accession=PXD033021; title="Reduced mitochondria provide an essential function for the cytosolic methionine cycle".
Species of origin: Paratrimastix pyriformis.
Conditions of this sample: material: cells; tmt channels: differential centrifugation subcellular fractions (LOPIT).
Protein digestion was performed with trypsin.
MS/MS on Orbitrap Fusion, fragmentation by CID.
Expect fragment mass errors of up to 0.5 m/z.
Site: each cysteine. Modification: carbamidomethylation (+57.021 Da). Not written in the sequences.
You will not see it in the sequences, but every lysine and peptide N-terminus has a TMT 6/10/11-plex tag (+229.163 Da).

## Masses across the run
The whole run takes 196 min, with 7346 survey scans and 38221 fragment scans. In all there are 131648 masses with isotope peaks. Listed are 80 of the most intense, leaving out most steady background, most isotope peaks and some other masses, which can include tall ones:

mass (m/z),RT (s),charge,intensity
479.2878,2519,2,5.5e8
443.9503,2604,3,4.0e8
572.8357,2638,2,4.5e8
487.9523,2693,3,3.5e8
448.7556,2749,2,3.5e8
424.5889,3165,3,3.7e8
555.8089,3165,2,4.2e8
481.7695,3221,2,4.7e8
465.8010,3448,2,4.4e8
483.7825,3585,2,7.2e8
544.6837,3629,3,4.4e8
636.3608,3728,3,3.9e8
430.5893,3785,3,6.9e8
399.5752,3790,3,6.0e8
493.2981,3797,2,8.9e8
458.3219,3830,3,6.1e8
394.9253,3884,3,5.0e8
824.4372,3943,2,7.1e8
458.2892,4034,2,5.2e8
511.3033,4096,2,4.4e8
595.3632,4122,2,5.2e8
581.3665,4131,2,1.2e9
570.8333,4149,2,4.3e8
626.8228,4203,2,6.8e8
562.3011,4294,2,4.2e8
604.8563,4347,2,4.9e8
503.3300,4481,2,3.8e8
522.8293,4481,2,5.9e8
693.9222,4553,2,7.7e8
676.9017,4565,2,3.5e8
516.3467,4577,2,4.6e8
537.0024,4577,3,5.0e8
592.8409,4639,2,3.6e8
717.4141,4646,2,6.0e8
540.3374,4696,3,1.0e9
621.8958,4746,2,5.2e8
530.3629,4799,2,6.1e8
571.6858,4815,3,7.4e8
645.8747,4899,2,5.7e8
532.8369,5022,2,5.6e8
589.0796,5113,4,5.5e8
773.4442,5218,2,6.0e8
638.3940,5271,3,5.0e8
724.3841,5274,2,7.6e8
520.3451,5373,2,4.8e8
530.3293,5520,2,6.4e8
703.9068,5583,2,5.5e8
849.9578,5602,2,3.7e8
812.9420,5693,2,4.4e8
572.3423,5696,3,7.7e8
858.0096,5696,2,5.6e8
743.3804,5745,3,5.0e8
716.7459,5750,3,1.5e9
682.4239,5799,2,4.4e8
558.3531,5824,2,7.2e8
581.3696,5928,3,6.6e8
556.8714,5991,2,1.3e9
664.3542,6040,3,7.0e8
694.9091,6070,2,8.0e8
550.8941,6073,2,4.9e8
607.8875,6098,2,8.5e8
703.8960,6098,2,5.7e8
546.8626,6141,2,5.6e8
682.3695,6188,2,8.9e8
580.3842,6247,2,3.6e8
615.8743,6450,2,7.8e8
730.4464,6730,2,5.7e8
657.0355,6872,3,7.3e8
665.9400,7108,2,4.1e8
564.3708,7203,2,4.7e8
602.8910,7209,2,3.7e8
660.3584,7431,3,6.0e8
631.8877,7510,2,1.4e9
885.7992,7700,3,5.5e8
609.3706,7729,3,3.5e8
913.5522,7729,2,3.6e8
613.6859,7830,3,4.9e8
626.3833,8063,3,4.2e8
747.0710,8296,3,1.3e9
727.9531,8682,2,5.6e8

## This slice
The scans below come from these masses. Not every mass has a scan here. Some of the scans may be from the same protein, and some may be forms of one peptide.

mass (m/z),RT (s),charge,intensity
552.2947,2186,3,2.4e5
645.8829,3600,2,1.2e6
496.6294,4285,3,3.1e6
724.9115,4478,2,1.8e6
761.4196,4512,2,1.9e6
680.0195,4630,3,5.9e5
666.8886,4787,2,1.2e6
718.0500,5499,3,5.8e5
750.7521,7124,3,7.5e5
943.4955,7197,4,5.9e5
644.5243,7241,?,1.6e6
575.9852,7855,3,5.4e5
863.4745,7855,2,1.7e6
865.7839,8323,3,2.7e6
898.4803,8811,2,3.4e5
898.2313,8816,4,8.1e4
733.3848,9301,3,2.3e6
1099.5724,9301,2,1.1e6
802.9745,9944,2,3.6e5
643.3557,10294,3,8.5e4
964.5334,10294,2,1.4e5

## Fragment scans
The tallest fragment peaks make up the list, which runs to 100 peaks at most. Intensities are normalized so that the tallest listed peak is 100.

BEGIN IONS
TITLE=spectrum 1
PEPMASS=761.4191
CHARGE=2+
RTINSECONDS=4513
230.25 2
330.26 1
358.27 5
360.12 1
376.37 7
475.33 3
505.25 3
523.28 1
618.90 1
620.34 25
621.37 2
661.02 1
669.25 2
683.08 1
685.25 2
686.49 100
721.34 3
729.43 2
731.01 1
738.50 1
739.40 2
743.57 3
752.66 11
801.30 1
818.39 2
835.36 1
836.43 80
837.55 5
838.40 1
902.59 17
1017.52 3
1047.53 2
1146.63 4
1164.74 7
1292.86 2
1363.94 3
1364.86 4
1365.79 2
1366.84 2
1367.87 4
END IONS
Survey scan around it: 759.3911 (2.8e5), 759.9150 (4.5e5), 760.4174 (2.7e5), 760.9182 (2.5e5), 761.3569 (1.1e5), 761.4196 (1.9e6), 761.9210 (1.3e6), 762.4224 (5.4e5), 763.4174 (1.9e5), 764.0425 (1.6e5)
Fragment ions: 376.37 y1; 475.33 y2; 686.49 y4; 902.59 y6; 1017.52 y7; 1164.74 y8; 505.25 b2; 620.34 b3; 721.34 b4; 836.43 b5; 1047.53 b7; 818.39 b5-H2O; 330.26 a1; 752.66 precursor-H2O++; 621.37 b3 M+1; 837.55 b5 M+1
Interpretation: QFDTDPNVK [very high]
Source protein: Uncharacterized protein (PAPYR_7205, A0ABQ8UDP5)

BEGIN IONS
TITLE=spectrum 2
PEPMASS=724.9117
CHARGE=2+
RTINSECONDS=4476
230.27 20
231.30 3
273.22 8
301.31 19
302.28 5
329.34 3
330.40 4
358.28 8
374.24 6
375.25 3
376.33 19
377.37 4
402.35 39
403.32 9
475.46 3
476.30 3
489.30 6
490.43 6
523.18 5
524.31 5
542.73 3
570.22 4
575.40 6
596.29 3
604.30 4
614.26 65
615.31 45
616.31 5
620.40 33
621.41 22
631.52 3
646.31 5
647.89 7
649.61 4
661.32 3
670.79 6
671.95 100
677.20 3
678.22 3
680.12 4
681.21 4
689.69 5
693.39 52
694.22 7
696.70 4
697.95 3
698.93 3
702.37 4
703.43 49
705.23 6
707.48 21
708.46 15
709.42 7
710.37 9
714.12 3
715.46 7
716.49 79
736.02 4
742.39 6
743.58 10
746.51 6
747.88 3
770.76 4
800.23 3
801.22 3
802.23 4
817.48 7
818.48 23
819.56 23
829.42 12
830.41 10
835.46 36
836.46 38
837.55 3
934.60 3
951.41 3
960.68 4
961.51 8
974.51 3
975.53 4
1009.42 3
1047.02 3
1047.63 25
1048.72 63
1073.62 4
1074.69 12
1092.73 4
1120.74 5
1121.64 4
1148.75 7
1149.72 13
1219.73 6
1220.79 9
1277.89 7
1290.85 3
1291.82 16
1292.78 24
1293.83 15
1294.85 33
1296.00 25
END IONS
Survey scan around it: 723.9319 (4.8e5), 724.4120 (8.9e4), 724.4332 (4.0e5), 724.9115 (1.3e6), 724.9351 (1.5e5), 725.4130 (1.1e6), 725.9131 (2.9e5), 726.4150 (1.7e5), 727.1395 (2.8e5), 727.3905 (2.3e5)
Fragment ions: 376.33 y1; 620.40 y3; 707.48 y4; 835.46 y5; 1047.63 y7; 1148.75 y8; 301.31 b1; 402.35 b2; 614.26 b4; 742.39 b5; 829.42 b6; 1073.62 b8; 358.28 y1-H2O; 817.48 y5-H2O; 818.48 y5-NH3; 596.29 b4-H2O; 273.22 a1; 374.24 a2; 377.37 y1 M+1; 403.32 b2 M+1
Interpretation: ATPDQSPFK [very high]
Source protein: Hydrocephalus-inducing protein (PAPYR_1595, A0ABQ8UX09)

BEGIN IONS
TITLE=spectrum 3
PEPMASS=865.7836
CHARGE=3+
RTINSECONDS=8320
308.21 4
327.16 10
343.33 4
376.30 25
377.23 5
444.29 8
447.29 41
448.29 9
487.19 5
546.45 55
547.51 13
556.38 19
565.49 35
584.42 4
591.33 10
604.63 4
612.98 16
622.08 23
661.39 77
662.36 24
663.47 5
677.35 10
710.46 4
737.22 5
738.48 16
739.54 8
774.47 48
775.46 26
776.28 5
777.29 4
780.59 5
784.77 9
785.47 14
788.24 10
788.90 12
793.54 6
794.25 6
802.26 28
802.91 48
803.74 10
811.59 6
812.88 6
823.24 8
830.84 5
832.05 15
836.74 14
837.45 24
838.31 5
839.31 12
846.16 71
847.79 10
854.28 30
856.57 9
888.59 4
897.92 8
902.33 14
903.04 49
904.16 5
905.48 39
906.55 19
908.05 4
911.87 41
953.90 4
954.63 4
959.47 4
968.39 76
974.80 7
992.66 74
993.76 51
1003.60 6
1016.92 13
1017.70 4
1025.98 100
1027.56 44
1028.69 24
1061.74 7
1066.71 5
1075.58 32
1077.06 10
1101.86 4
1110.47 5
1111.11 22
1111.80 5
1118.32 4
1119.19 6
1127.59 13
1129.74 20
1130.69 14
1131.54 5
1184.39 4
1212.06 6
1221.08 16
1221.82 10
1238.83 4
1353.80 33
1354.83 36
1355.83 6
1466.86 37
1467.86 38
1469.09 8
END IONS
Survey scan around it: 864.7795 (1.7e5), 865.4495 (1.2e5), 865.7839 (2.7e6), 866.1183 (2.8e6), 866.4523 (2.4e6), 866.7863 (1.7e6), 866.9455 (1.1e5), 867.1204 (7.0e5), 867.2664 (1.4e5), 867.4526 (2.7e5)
Fragment ions: 376.30 y1; 447.29 y2; 546.45 y3; 661.39 y4; 774.47 y5; 905.48 y6; 992.66 y7; 1129.74 y8; 565.49 y8++; 622.08 y9++; 784.77 y12++; 343.33 b1; 444.29 b2; 591.33 b3; 738.48 b4; 1027.56 b6; 1238.83 b8; 1353.80 b9; 677.35 b9++; 1466.86 b10; 802.26 b11++; 846.16 b12++; 911.87 b13++; 968.39 b14++; 1025.98 b15++; 1110.47 b17++; 888.59 y6-NH3; 612.98 y9-H2O++; 377.23 y1 M+1; 448.29 y2 M+1; 547.51 y3 M+1; 662.36 y4 M+1; 739.54 b4 M+1; 775.46 y5 M+1; 906.55 y6 M+1; 993.76 y7 M+1; 1028.69 b6 M+1; 1130.69 y8 M+1; 1467.86 b10 M+1
Interpretation: LTFFECPNDLHSMIDVAK [very high]
Source protein: Ribosome biogenesis protein BMS1 (PAPYR_7840, A0ABQ8UEF3)

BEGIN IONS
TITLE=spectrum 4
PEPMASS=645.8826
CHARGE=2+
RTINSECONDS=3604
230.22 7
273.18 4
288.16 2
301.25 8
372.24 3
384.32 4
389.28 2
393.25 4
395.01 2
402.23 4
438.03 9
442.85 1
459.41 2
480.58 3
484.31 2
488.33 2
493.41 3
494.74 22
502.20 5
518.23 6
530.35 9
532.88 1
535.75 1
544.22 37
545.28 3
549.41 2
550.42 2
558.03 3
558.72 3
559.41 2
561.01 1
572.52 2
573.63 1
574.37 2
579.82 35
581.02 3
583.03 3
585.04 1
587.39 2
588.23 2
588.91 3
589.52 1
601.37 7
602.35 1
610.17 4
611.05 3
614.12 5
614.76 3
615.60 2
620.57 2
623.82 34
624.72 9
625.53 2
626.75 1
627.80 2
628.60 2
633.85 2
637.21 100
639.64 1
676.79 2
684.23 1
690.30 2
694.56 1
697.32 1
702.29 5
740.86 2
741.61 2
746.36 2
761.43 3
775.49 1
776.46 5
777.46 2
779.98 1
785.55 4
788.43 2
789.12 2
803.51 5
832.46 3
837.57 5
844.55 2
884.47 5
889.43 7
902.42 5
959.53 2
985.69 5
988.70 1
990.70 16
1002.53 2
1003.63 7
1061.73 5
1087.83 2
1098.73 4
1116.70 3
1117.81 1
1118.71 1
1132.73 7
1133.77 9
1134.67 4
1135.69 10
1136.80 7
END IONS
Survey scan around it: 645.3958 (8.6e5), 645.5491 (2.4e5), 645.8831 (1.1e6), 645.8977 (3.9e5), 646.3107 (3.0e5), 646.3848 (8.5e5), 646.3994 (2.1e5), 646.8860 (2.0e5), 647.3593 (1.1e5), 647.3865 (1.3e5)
Fragment ions: 761.43 y7; 832.46 y8; 990.70 y10; 301.25 b1; 402.23 b2; 530.35 b4; 601.37 b5; 803.51 b7; 1003.63 b9; 1116.70 b10; 384.32 b2-H2O; 785.55 b7-H2O; 884.47 b8-H2O; 985.69 b9-H2O; 1098.73 b10-H2O; 273.18 a1; 637.21 precursor-H2O++; 602.35 b5 M+1; 1117.81 b10 M+1
Interpretation: ATGAATTVTIR [very high]
Source protein: Hydrocephalus-inducing protein (PAPYR_1595, A0ABQ8UX09)

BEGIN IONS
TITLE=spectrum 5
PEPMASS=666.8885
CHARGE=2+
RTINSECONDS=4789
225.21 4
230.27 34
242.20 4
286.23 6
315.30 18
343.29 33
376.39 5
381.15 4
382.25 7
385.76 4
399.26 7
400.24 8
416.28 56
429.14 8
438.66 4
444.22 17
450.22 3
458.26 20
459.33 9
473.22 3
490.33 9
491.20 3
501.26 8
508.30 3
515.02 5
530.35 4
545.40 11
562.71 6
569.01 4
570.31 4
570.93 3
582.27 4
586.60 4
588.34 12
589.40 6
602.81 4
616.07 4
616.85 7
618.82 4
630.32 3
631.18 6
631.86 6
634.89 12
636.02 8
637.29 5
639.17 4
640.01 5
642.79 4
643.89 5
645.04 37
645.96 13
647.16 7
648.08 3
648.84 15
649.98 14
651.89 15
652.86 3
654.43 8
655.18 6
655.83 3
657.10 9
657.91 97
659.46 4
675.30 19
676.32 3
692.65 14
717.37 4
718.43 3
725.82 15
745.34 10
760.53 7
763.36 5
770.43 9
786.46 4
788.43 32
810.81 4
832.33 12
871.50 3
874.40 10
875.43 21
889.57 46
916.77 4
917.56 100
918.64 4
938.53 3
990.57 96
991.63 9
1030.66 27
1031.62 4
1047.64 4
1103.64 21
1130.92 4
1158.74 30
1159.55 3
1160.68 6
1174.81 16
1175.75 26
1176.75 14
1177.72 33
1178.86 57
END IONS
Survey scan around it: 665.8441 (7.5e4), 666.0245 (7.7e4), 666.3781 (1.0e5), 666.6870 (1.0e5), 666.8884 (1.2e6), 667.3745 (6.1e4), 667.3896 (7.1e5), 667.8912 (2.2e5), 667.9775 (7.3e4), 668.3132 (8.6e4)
Fragment ions: 545.40 y4; 745.34 y6; 832.33 y7; 990.57 y9; 343.29 b1; 501.26 b3; 588.34 b4; 675.30 b5; 788.43 b6; 1158.74 b9; 399.26 y3-H2O; 400.24 y3-NH3; 570.31 b4-H2O; 770.43 b6-H2O; 315.30 a1; 657.91 precursor-H2O++; 676.32 b5 M+1; 991.63 y9 M+1; 1159.55 b9 M+1
Interpretation: IASSSLQELR [high]
Source protein: F-box domain-containing protein (PAPYR_1291, A0ABQ8UTE2)

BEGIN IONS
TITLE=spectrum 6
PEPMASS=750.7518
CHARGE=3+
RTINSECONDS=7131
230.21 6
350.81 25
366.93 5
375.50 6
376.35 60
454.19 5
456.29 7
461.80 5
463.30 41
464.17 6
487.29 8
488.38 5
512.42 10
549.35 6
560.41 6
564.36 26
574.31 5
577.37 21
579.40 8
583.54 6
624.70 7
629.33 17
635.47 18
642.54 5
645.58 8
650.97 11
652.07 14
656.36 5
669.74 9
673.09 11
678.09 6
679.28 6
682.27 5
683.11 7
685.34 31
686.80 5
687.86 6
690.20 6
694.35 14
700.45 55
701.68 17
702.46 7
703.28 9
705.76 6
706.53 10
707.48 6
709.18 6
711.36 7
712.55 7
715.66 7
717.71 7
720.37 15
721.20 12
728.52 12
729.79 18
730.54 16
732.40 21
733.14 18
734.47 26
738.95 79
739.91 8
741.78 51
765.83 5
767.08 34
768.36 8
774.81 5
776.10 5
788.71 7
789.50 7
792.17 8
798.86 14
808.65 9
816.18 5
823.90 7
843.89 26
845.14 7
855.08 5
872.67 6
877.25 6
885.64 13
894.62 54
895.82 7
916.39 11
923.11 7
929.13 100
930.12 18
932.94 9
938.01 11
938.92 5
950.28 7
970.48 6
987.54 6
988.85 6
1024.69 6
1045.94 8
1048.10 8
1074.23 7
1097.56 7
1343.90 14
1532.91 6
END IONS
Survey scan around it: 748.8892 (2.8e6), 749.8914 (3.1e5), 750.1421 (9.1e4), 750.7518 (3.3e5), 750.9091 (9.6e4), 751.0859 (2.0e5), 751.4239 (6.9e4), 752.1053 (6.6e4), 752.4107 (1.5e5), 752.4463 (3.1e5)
Fragment ions: 376.35 y1; 463.30 y2; 564.36 y3; 635.47 y4; 1097.56 y8; 549.35 y8++; 776.10 y12++; 487.29 b3; 629.33 b5; 700.45 b6; 350.81 b6++; 1024.69 b9; 577.37 b10++; 650.97 b11++; 694.35 b12++; 808.65 b14++; 843.89 b15++; 894.62 b16++; 938.01 b17++; 732.40 y5-H2O; 767.08 y12-H2O++; 685.34 b12-H2O++; 741.78 b13-H2O++; 885.64 b16-H2O++; 929.13 b17-H2O++; 464.17 y2 M+1
Interpretation: SAVAAAPNIEFSIDATSK [very high]
Source protein: Uncharacterized protein (PAPYR_7248, A0ABQ8UJ65)

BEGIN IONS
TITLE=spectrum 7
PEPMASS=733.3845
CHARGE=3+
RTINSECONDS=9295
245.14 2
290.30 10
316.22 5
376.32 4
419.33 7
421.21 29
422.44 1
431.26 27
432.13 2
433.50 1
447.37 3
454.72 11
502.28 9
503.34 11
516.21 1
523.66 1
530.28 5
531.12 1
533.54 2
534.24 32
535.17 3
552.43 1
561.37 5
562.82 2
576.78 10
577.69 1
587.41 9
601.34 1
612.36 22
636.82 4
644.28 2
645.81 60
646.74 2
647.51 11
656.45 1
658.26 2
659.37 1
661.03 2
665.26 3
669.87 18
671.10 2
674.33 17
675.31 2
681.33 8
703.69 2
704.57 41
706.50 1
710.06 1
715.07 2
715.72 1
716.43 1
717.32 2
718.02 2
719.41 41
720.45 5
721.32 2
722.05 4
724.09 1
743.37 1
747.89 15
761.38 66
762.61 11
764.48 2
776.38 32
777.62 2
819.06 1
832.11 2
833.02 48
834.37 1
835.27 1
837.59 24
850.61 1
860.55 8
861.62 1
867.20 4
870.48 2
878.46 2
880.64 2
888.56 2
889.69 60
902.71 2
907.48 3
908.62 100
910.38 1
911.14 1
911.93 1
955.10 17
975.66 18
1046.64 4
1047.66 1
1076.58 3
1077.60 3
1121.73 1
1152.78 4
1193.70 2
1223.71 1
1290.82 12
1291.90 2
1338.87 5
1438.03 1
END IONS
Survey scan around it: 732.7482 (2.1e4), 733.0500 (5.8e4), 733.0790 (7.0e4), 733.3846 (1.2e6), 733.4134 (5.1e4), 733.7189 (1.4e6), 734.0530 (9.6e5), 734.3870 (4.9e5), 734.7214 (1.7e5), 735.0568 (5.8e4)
Fragment ions: 290.30 y2; 421.21 y3; 534.24 y4; 647.51 y5; 704.57 y6; 761.38 y7; 860.55 y8; 975.66 y9; 1046.64 y10; 1193.70 y11; 1290.82 y12; 645.81 y12++; 681.33 y13++; 561.37 b3; 674.33 b4; 837.59 b5; 908.62 b6; 1152.78 b8; 612.36 b9++; 1338.87 b10; 669.87 b10++; 719.41 b11++; 747.89 b12++; 776.38 b13++; 833.02 b14++; 889.69 b15++; 955.10 b16++; 535.17 y4 M+1; 675.31 b4 M+1; 861.62 y8 M+1; 1047.66 y10 M+1; 1291.90 y12 M+1
Interpretation: ETTIYAPFADVGGLIMDR [very high]
Source protein: Ribosome biogenesis protein BMS1 (PAPYR_7840, A0ABQ8UEF3)

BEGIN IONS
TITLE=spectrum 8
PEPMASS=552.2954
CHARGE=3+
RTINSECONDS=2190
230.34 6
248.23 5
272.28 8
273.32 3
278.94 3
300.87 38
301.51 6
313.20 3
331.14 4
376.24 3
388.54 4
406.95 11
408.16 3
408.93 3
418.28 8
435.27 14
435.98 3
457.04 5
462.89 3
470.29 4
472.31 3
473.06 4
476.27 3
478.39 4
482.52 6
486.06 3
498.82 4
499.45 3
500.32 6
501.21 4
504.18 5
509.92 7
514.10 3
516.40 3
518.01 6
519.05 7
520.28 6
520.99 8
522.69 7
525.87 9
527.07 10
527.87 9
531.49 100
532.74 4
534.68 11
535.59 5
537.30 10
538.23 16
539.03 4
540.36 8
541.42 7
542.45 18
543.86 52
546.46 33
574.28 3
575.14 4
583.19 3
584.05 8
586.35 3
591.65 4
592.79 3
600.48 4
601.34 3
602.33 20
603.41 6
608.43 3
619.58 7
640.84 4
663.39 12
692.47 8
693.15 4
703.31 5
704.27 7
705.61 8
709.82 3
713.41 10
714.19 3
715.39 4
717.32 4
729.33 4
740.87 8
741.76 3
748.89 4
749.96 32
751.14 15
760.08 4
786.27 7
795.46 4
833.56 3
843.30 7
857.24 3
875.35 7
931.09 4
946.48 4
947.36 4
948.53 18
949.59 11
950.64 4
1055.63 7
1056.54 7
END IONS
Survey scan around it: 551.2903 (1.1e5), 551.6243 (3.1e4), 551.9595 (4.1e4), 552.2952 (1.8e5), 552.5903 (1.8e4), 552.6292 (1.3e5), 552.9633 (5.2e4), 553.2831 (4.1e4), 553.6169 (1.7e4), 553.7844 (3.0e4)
Fragment ions: 272.28 y2; 499.45 y4; 600.48 y5; 300.87 y5++; 715.39 y6; 406.95 y7++; 435.27 y8++; 527.07 y10++; 331.14 b1; 418.28 b2; 602.33 b4; 1055.63 b9; 740.87 b13++; 546.46 precursor-H2O+++; 603.41 b4 M+1
Interpretation: TSPSPSGPDTARPR [very high]
Source protein: Hydrocephalus-inducing protein (PAPYR_1595, A0ABQ8UX09)

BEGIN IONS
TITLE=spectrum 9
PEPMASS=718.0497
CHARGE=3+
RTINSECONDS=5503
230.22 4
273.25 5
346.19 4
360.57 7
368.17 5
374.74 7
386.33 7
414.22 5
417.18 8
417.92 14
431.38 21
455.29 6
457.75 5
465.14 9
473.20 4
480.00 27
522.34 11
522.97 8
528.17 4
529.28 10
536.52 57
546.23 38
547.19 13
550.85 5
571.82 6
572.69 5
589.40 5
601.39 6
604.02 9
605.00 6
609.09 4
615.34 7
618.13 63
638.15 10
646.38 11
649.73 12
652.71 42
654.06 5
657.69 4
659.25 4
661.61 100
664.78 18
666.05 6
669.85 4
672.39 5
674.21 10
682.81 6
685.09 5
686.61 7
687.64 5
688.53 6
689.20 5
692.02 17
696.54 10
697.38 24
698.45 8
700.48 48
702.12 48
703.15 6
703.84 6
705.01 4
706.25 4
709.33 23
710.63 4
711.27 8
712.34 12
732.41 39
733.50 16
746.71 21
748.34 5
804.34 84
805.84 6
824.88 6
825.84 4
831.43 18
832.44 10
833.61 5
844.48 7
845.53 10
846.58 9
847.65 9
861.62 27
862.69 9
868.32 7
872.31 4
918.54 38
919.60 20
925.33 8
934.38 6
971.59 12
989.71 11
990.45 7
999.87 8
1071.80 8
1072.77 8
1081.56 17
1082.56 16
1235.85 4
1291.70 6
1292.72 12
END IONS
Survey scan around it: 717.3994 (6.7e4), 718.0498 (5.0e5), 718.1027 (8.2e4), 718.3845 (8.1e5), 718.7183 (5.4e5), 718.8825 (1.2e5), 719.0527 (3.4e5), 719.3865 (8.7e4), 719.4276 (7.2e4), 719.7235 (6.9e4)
Fragment ions: 546.23 y4; 732.41 y6; 831.43 y7; 918.54 y8; 1081.56 y9; 1291.70 y11; 646.38 y11++; 386.33 b1; 861.62 b5; 431.38 b5++; 480.00 b6++; 1071.80 b7; 536.52 b7++; 618.13 b8++; 661.61 b9++; 711.27 b10++; 804.34 b12++; 989.71 b15++; 529.28 y4-NH3; 652.71 b9-H2O++; 702.12 b10-H2O++; 746.71 b11++ or y13++; 712.34 precursor-H2O+++; 547.19 y4 M+1; 733.50 y6 M+1; 832.44 y7 M+1; 862.69 b5 M+1; 919.60 y8 M+1
Interpretation: RFQSLPLYSVADQNER [very high]
Source protein: Ribosome biogenesis protein BMS1 (PAPYR_7840, A0ABQ8UEF3)

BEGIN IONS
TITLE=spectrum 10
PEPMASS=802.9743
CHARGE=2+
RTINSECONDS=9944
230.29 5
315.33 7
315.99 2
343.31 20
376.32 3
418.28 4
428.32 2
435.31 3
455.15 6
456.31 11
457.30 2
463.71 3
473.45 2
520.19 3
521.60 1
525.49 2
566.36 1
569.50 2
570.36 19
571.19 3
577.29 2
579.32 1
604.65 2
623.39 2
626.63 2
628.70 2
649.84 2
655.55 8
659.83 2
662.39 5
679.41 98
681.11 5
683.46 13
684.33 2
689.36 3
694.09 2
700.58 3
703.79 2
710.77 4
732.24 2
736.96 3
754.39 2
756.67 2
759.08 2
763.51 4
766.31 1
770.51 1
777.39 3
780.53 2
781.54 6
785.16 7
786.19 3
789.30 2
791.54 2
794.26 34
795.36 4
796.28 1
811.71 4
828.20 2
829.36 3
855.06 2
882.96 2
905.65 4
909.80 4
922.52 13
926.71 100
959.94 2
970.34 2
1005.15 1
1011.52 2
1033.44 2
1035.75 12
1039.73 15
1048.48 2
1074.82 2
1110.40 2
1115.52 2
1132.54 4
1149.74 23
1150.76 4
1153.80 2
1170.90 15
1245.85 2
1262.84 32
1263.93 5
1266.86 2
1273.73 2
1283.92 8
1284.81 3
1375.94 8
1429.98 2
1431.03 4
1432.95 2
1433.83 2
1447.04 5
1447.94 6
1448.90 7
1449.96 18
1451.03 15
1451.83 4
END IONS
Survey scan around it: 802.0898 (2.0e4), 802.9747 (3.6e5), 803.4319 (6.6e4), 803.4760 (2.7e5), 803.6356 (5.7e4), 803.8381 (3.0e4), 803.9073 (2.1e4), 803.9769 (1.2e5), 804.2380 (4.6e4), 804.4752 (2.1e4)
Fragment ions: 435.31 y3; 679.41 y5; 922.52 y7; 1035.75 y8; 1149.74 y9; 1262.84 y10; 343.31 b1; 456.31 b2; 570.36 b3; 683.46 b4; 811.71 b5; 926.71 b6; 1039.73 b7; 1170.90 b8; 1283.92 b9; 1431.03 b10; 418.28 y3-NH3; 662.39 y5-NH3; 777.39 y6-NH3; 905.65 y7-NH3; 315.33 a1; 655.55 a4; 794.26 precursor-H2O++; 457.30 b2 M+1; 571.19 b3 M+1; 684.33 b4 M+1; 1150.76 y9 M+1; 1263.93 y10 M+1; 1284.81 b9 M+1
Interpretation: LLNIQDLMLFR [very high]
Source protein: 45.2 kDa GTP-binding protein (PAPYR_7652, A0ABQ8UHV3)

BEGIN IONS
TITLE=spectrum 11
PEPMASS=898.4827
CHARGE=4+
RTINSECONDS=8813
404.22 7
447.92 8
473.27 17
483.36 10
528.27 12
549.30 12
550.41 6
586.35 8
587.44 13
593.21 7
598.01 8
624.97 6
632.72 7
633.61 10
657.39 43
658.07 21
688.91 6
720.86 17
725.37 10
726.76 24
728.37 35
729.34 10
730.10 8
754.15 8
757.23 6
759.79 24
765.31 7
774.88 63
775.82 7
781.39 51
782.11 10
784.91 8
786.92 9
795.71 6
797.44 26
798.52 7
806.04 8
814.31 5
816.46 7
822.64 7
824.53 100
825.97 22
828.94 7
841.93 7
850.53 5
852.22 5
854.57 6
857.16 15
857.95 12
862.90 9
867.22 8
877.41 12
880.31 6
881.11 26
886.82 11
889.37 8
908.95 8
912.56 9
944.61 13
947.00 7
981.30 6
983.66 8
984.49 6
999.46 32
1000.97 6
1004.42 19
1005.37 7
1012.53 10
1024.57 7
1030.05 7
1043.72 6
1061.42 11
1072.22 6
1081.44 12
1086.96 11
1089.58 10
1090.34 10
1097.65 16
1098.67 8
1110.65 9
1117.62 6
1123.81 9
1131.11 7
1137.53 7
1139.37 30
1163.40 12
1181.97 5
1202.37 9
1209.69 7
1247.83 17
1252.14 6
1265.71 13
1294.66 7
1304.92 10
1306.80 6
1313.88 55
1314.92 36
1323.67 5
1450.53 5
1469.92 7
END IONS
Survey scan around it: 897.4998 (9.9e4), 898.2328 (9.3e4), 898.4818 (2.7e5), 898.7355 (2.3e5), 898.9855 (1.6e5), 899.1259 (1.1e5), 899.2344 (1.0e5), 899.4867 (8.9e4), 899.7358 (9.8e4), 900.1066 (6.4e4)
Fragment ions: 728.37 y8; 1004.42 y10; 1117.62 y11; 1313.88 y13; 657.39 y13++; 1469.92 y15; 1163.40 y24++; 528.27 b3; 912.56 b7; 983.66 b8; 1097.65 b9; 1265.71 b11; 947.00 b18++; 1061.42 b20++; 1089.58 b21++; 1139.37 b22++; 729.34 y8 M+1; 984.49 b8 M+1; 1005.37 y10 M+1; 1098.67 b9 M+1; 1314.92 y13 M+1
Interpretation: VAQPTVSANPAPSASEGVEVGVPVIFEPGALGASR picked at isotope +1 [high]
Source protein: Hydrocephalus-inducing protein (PAPYR_1595, A0ABQ8UX09)

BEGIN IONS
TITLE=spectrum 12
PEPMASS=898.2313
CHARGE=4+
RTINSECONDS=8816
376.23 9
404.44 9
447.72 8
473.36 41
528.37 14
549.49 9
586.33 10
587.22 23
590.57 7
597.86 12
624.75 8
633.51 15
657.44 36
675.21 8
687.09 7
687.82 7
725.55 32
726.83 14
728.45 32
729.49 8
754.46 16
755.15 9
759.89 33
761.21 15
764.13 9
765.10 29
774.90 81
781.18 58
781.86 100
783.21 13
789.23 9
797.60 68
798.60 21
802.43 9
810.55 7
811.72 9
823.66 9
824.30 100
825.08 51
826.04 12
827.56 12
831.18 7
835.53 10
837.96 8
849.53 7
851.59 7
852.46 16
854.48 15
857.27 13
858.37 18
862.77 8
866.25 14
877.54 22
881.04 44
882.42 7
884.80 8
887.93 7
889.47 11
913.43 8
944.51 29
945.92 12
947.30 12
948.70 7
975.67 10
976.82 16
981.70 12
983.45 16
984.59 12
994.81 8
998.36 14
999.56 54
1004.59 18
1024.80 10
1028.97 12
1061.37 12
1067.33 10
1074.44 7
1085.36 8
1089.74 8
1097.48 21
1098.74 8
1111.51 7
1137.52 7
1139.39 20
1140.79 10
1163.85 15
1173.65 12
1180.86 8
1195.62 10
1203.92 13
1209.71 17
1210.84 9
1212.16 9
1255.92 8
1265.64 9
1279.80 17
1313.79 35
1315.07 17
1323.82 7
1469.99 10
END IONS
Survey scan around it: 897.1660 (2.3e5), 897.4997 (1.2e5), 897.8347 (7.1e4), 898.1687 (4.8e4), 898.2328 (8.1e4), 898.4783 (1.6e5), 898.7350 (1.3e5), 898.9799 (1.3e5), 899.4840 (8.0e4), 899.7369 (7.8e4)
Fragment ions: 728.45 y8; 1004.59 y10; 1313.79 y13; 657.44 y13++; 1469.99 y15; 849.53 y17++; 528.37 b3; 725.55 b13++; 947.30 b18++; 1061.37 b20++; 1089.74 b21++; 1139.39 b22++; 797.60 a6; 729.49 y8 M+1
Interpretation: VAQPTVSANPAPSASEGVEVGVPVIFEPGALGASR [high]
Source protein: Hydrocephalus-inducing protein (PAPYR_1595, A0ABQ8UX09)

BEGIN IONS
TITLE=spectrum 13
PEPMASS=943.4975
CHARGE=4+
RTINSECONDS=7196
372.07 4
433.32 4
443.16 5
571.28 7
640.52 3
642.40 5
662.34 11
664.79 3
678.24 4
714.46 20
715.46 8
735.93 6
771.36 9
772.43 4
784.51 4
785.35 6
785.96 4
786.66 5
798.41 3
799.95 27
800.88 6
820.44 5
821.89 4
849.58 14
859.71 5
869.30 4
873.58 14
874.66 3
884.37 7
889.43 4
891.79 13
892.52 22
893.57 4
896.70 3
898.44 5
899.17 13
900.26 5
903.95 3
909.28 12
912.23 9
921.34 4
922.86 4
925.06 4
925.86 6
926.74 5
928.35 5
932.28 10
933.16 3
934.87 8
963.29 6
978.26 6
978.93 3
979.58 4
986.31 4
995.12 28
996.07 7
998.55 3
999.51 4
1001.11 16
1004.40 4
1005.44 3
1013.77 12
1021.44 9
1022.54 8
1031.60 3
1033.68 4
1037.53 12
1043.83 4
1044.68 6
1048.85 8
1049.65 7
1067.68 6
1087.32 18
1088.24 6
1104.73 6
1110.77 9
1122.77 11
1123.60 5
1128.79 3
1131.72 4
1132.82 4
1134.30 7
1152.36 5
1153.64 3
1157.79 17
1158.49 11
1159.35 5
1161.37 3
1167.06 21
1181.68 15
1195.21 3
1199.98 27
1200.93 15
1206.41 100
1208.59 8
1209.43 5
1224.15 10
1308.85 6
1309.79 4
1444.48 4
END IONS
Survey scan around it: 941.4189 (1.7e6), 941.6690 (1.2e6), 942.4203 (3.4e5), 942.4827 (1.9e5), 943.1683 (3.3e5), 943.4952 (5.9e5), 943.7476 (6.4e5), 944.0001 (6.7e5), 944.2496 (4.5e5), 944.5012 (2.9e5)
Fragment ions: 662.34 y6; 891.79 y16++; 1013.77 y19++; 1087.32 y20++; 1208.59 y22++; 1444.48 y24++; 1001.11 y25+++; 1157.79 y30+++; 571.28 b4; 642.40 b5; 771.36 b6; 884.37 b7; 998.55 b8; 799.95 b11++; 873.58 b12++; 909.28 b13++; 995.12 b15++; 1044.68 b16++; 1131.72 b18++; 1167.06 b19++; 1224.15 b20++; 1037.53 b25+++; 1021.44 y9-NH3; 772.43 b6 M+1
Interpretation: AAAQAELNKNEFAGDVSSALWTGYRPGAYVR [very high]
Source protein: Ribosome biogenesis protein BMS1 (PAPYR_7840, A0ABQ8UEF3)

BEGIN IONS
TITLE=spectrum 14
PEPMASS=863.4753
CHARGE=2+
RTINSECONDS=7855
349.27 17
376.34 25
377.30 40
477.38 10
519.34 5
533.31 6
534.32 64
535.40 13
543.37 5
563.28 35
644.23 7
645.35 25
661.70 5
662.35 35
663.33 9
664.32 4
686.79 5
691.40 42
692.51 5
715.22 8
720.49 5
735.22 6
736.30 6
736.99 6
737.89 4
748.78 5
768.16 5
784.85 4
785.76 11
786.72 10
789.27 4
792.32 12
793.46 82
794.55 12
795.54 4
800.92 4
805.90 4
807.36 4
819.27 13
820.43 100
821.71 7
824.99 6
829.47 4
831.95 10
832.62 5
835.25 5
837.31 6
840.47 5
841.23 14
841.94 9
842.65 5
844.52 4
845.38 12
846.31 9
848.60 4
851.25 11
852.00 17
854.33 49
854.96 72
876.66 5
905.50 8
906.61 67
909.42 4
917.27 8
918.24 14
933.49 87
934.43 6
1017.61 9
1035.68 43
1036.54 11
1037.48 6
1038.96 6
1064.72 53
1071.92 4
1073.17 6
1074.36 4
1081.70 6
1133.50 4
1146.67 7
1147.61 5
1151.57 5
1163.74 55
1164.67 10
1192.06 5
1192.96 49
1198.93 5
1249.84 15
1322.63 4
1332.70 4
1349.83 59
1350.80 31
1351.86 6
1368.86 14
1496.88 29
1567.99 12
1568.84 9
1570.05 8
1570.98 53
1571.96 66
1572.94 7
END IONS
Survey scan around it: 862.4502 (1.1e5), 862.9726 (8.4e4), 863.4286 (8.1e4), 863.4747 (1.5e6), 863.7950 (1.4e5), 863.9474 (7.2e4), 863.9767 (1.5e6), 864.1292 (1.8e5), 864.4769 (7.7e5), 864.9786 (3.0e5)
Fragment ions: 376.34 y1; 477.38 y2; 534.32 y3; 662.35 y4; 793.46 y5; 906.61 y6; 1035.68 y7; 1163.74 y8; 1349.83 y9; 377.30 b1; 563.28 b2; 691.40 b3; 820.43 b4; 933.49 b5; 1064.72 b6; 1249.84 b8; 645.35 y4-NH3; 1017.61 y7-H2O; 1146.67 y8-NH3; 349.27 a1; 905.50 a5; 854.96 precursor-H2O++; 692.51 b3 M+1; 794.55 y5 M+1; 934.43 b5 M+1; 1036.54 y7 M+1; 1147.61 y8-NH3 M+1; 1164.67 y8 M+1
Interpretation: FWQEIMQGTK [very high]
Source protein: Ribosome biogenesis protein BMS1 (PAPYR_7840, A0ABQ8UEF3)

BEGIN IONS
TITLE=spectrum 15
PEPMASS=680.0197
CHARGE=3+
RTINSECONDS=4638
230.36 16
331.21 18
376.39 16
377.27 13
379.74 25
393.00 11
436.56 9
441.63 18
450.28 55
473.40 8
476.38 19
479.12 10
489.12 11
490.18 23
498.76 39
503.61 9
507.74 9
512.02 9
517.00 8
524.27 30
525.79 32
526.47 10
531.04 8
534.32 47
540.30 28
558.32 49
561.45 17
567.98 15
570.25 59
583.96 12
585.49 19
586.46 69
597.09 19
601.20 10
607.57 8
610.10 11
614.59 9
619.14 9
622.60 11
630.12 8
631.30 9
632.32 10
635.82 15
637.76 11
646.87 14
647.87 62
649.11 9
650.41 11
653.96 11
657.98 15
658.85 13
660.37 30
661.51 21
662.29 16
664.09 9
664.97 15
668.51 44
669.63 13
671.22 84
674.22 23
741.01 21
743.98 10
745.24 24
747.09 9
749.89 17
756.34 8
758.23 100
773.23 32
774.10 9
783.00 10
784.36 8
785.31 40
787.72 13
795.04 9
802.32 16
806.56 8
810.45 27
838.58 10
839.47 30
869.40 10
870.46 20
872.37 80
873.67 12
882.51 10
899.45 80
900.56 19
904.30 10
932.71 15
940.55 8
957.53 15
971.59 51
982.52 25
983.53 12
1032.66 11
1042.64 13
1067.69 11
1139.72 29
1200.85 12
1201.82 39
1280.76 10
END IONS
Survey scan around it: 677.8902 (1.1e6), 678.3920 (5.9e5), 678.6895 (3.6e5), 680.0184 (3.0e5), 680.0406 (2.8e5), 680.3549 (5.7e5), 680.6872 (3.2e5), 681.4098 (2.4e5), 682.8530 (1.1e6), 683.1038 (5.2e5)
Fragment ions: 524.27 y3; 872.37 y6; 971.59 y7; 1042.64 y8; 570.25 y9++; 741.01 y12++; 869.40 y14++; 558.32 b3; 671.22 b4; 785.31 b5; 899.45 b6; 498.76 b7++; 1067.69 b8; 534.32 b8++; 583.96 b9++; 1280.76 b10; 839.47 b13++; 932.71 b14++; 540.30 b3-H2O; 758.23 y5 or b12++; 674.22 precursor-H2O+++; 900.56 b6 M+1
Interpretation: AEQINNPAVNPHYWR [very high]
Source protein: 4-alpha-glucanotransferase (PAPYR_3605, A0ABQ8UQA7)

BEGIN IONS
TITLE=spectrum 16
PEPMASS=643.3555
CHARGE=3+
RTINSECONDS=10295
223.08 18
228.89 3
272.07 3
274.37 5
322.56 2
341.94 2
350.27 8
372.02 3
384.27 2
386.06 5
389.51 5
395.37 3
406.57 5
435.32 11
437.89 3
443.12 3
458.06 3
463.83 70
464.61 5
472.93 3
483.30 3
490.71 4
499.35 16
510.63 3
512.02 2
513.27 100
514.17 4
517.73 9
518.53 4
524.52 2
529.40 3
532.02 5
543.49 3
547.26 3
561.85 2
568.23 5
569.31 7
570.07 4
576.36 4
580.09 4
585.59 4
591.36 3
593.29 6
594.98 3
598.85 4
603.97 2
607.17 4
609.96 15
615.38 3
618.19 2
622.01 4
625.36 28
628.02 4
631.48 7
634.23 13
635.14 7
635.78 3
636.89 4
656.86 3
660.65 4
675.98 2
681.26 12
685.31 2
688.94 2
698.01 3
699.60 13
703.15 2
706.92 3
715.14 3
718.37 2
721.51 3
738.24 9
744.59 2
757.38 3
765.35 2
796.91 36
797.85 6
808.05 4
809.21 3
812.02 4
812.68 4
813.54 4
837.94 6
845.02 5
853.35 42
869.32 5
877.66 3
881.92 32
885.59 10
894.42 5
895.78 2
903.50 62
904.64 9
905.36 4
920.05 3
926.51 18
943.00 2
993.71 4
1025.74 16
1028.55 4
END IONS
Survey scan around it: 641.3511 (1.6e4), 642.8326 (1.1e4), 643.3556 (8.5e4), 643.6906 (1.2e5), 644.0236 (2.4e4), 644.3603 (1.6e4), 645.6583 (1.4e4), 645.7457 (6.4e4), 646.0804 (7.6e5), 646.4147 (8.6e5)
Fragment ions: 223.08 y2; 903.50 y9; 699.60 b4; 435.32 b6++; 926.51 b7; 463.83 b7++; 1025.74 b8; 513.27 b8++; 796.91 b14++; 853.35 b15++; 881.92 b16++; 904.64 y9 M+1
Interpretation: CPLVLGGVPVGENALGF [high]
Source protein: Ribosome biogenesis protein BMS1 (PAPYR_7840, A0ABQ8UEF3)

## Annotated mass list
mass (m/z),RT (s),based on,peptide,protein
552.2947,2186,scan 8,TSPSPSGPDTARPR,Hydrocephalus-inducing protein (A0ABQ8UX09)
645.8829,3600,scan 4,ATGAATTVTIR,Hydrocephalus-inducing protein (A0ABQ8UX09)
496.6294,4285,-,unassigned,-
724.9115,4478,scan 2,ATPDQSPFK,Hydrocephalus-inducing protein (A0ABQ8UX09)
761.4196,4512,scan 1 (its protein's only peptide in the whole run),QFDTDPNVK,Uncharacterized protein (A0ABQ8UDP5) (rests on one peptide)
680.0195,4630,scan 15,AEQINNPAVNPHYWR,4-alpha-glucanotransferase (A0ABQ8UQA7)
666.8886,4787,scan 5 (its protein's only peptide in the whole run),IASSSLQELR,F-box domain-containing protein (A0ABQ8UTE2) (rests on one peptide)
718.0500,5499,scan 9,RFQSLPLYSVADQNER,Ribosome biogenesis protein BMS1 (A0ABQ8UEF3)
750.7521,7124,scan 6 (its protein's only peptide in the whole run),SAVAAAPNIEFSIDATSK,Uncharacterized protein (A0ABQ8UJ65) (rests on one peptide)
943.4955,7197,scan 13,AAAQAELNKNEFAGDVSSALWTGYRPGAYVR,Ribosome biogenesis protein BMS1 (A0ABQ8UEF3)
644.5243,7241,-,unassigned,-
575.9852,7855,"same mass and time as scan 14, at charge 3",FWQEIMQGTK,Ribosome biogenesis protein BMS1 (A0ABQ8UEF3)
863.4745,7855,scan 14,FWQEIMQGTK,Ribosome biogenesis protein BMS1 (A0ABQ8UEF3)
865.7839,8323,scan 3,LTFFECPNDLHSMIDVAK,Ribosome biogenesis protein BMS1 (A0ABQ8UEF3)
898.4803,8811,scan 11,VAQPTVSANPAPSASEGVEVGVPVIFEPGALGASR picked at isotope +1,Hydrocephalus-inducing protein (A0ABQ8UX09)
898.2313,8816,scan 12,VAQPTVSANPAPSASEGVEVGVPVIFEPGALGASR,Hydrocephalus-inducing protein (A0ABQ8UX09)
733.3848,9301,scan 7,ETTIYAPFADVGGLIMDR,Ribosome biogenesis protein BMS1 (A0ABQ8UEF3)
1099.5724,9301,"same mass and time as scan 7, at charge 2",ETTIYAPFADVGGLIMDR,Ribosome biogenesis protein BMS1 (A0ABQ8UEF3)
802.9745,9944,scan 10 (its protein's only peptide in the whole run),LLNIQDLMLFR,45.2 kDa GTP-binding protein (A0ABQ8UHV3) (rests on one peptide)
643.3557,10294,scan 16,CPLVLGGVPVGENALGF,Ribosome biogenesis protein BMS1 (A0ABQ8UEF3)
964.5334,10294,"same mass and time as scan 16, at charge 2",CPLVLGGVPVGENALGF,Ribosome biogenesis protein BMS1 (A0ABQ8UEF3)

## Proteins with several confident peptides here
- Scans 2, 4, 8, 11 and 12: 4 peptides of Hydrocephalus-inducing protein (PAPYR_1595, A0ABQ8UX09). These scans cover residues 1100-1108, 2031-2044, 2491-2525 and 2559-2569 of its 2640 residues.
- Scans 3, 7, 9, 13, 14 and 16: 6 peptides of Ribosome biogenesis protein BMS1 (PAPYR_7840, A0ABQ8UEF3). These scans cover residues 123-140, 201-210, 425-442, 1122-1152, 1170-1186 and 1215-1230 of its 1594 residues.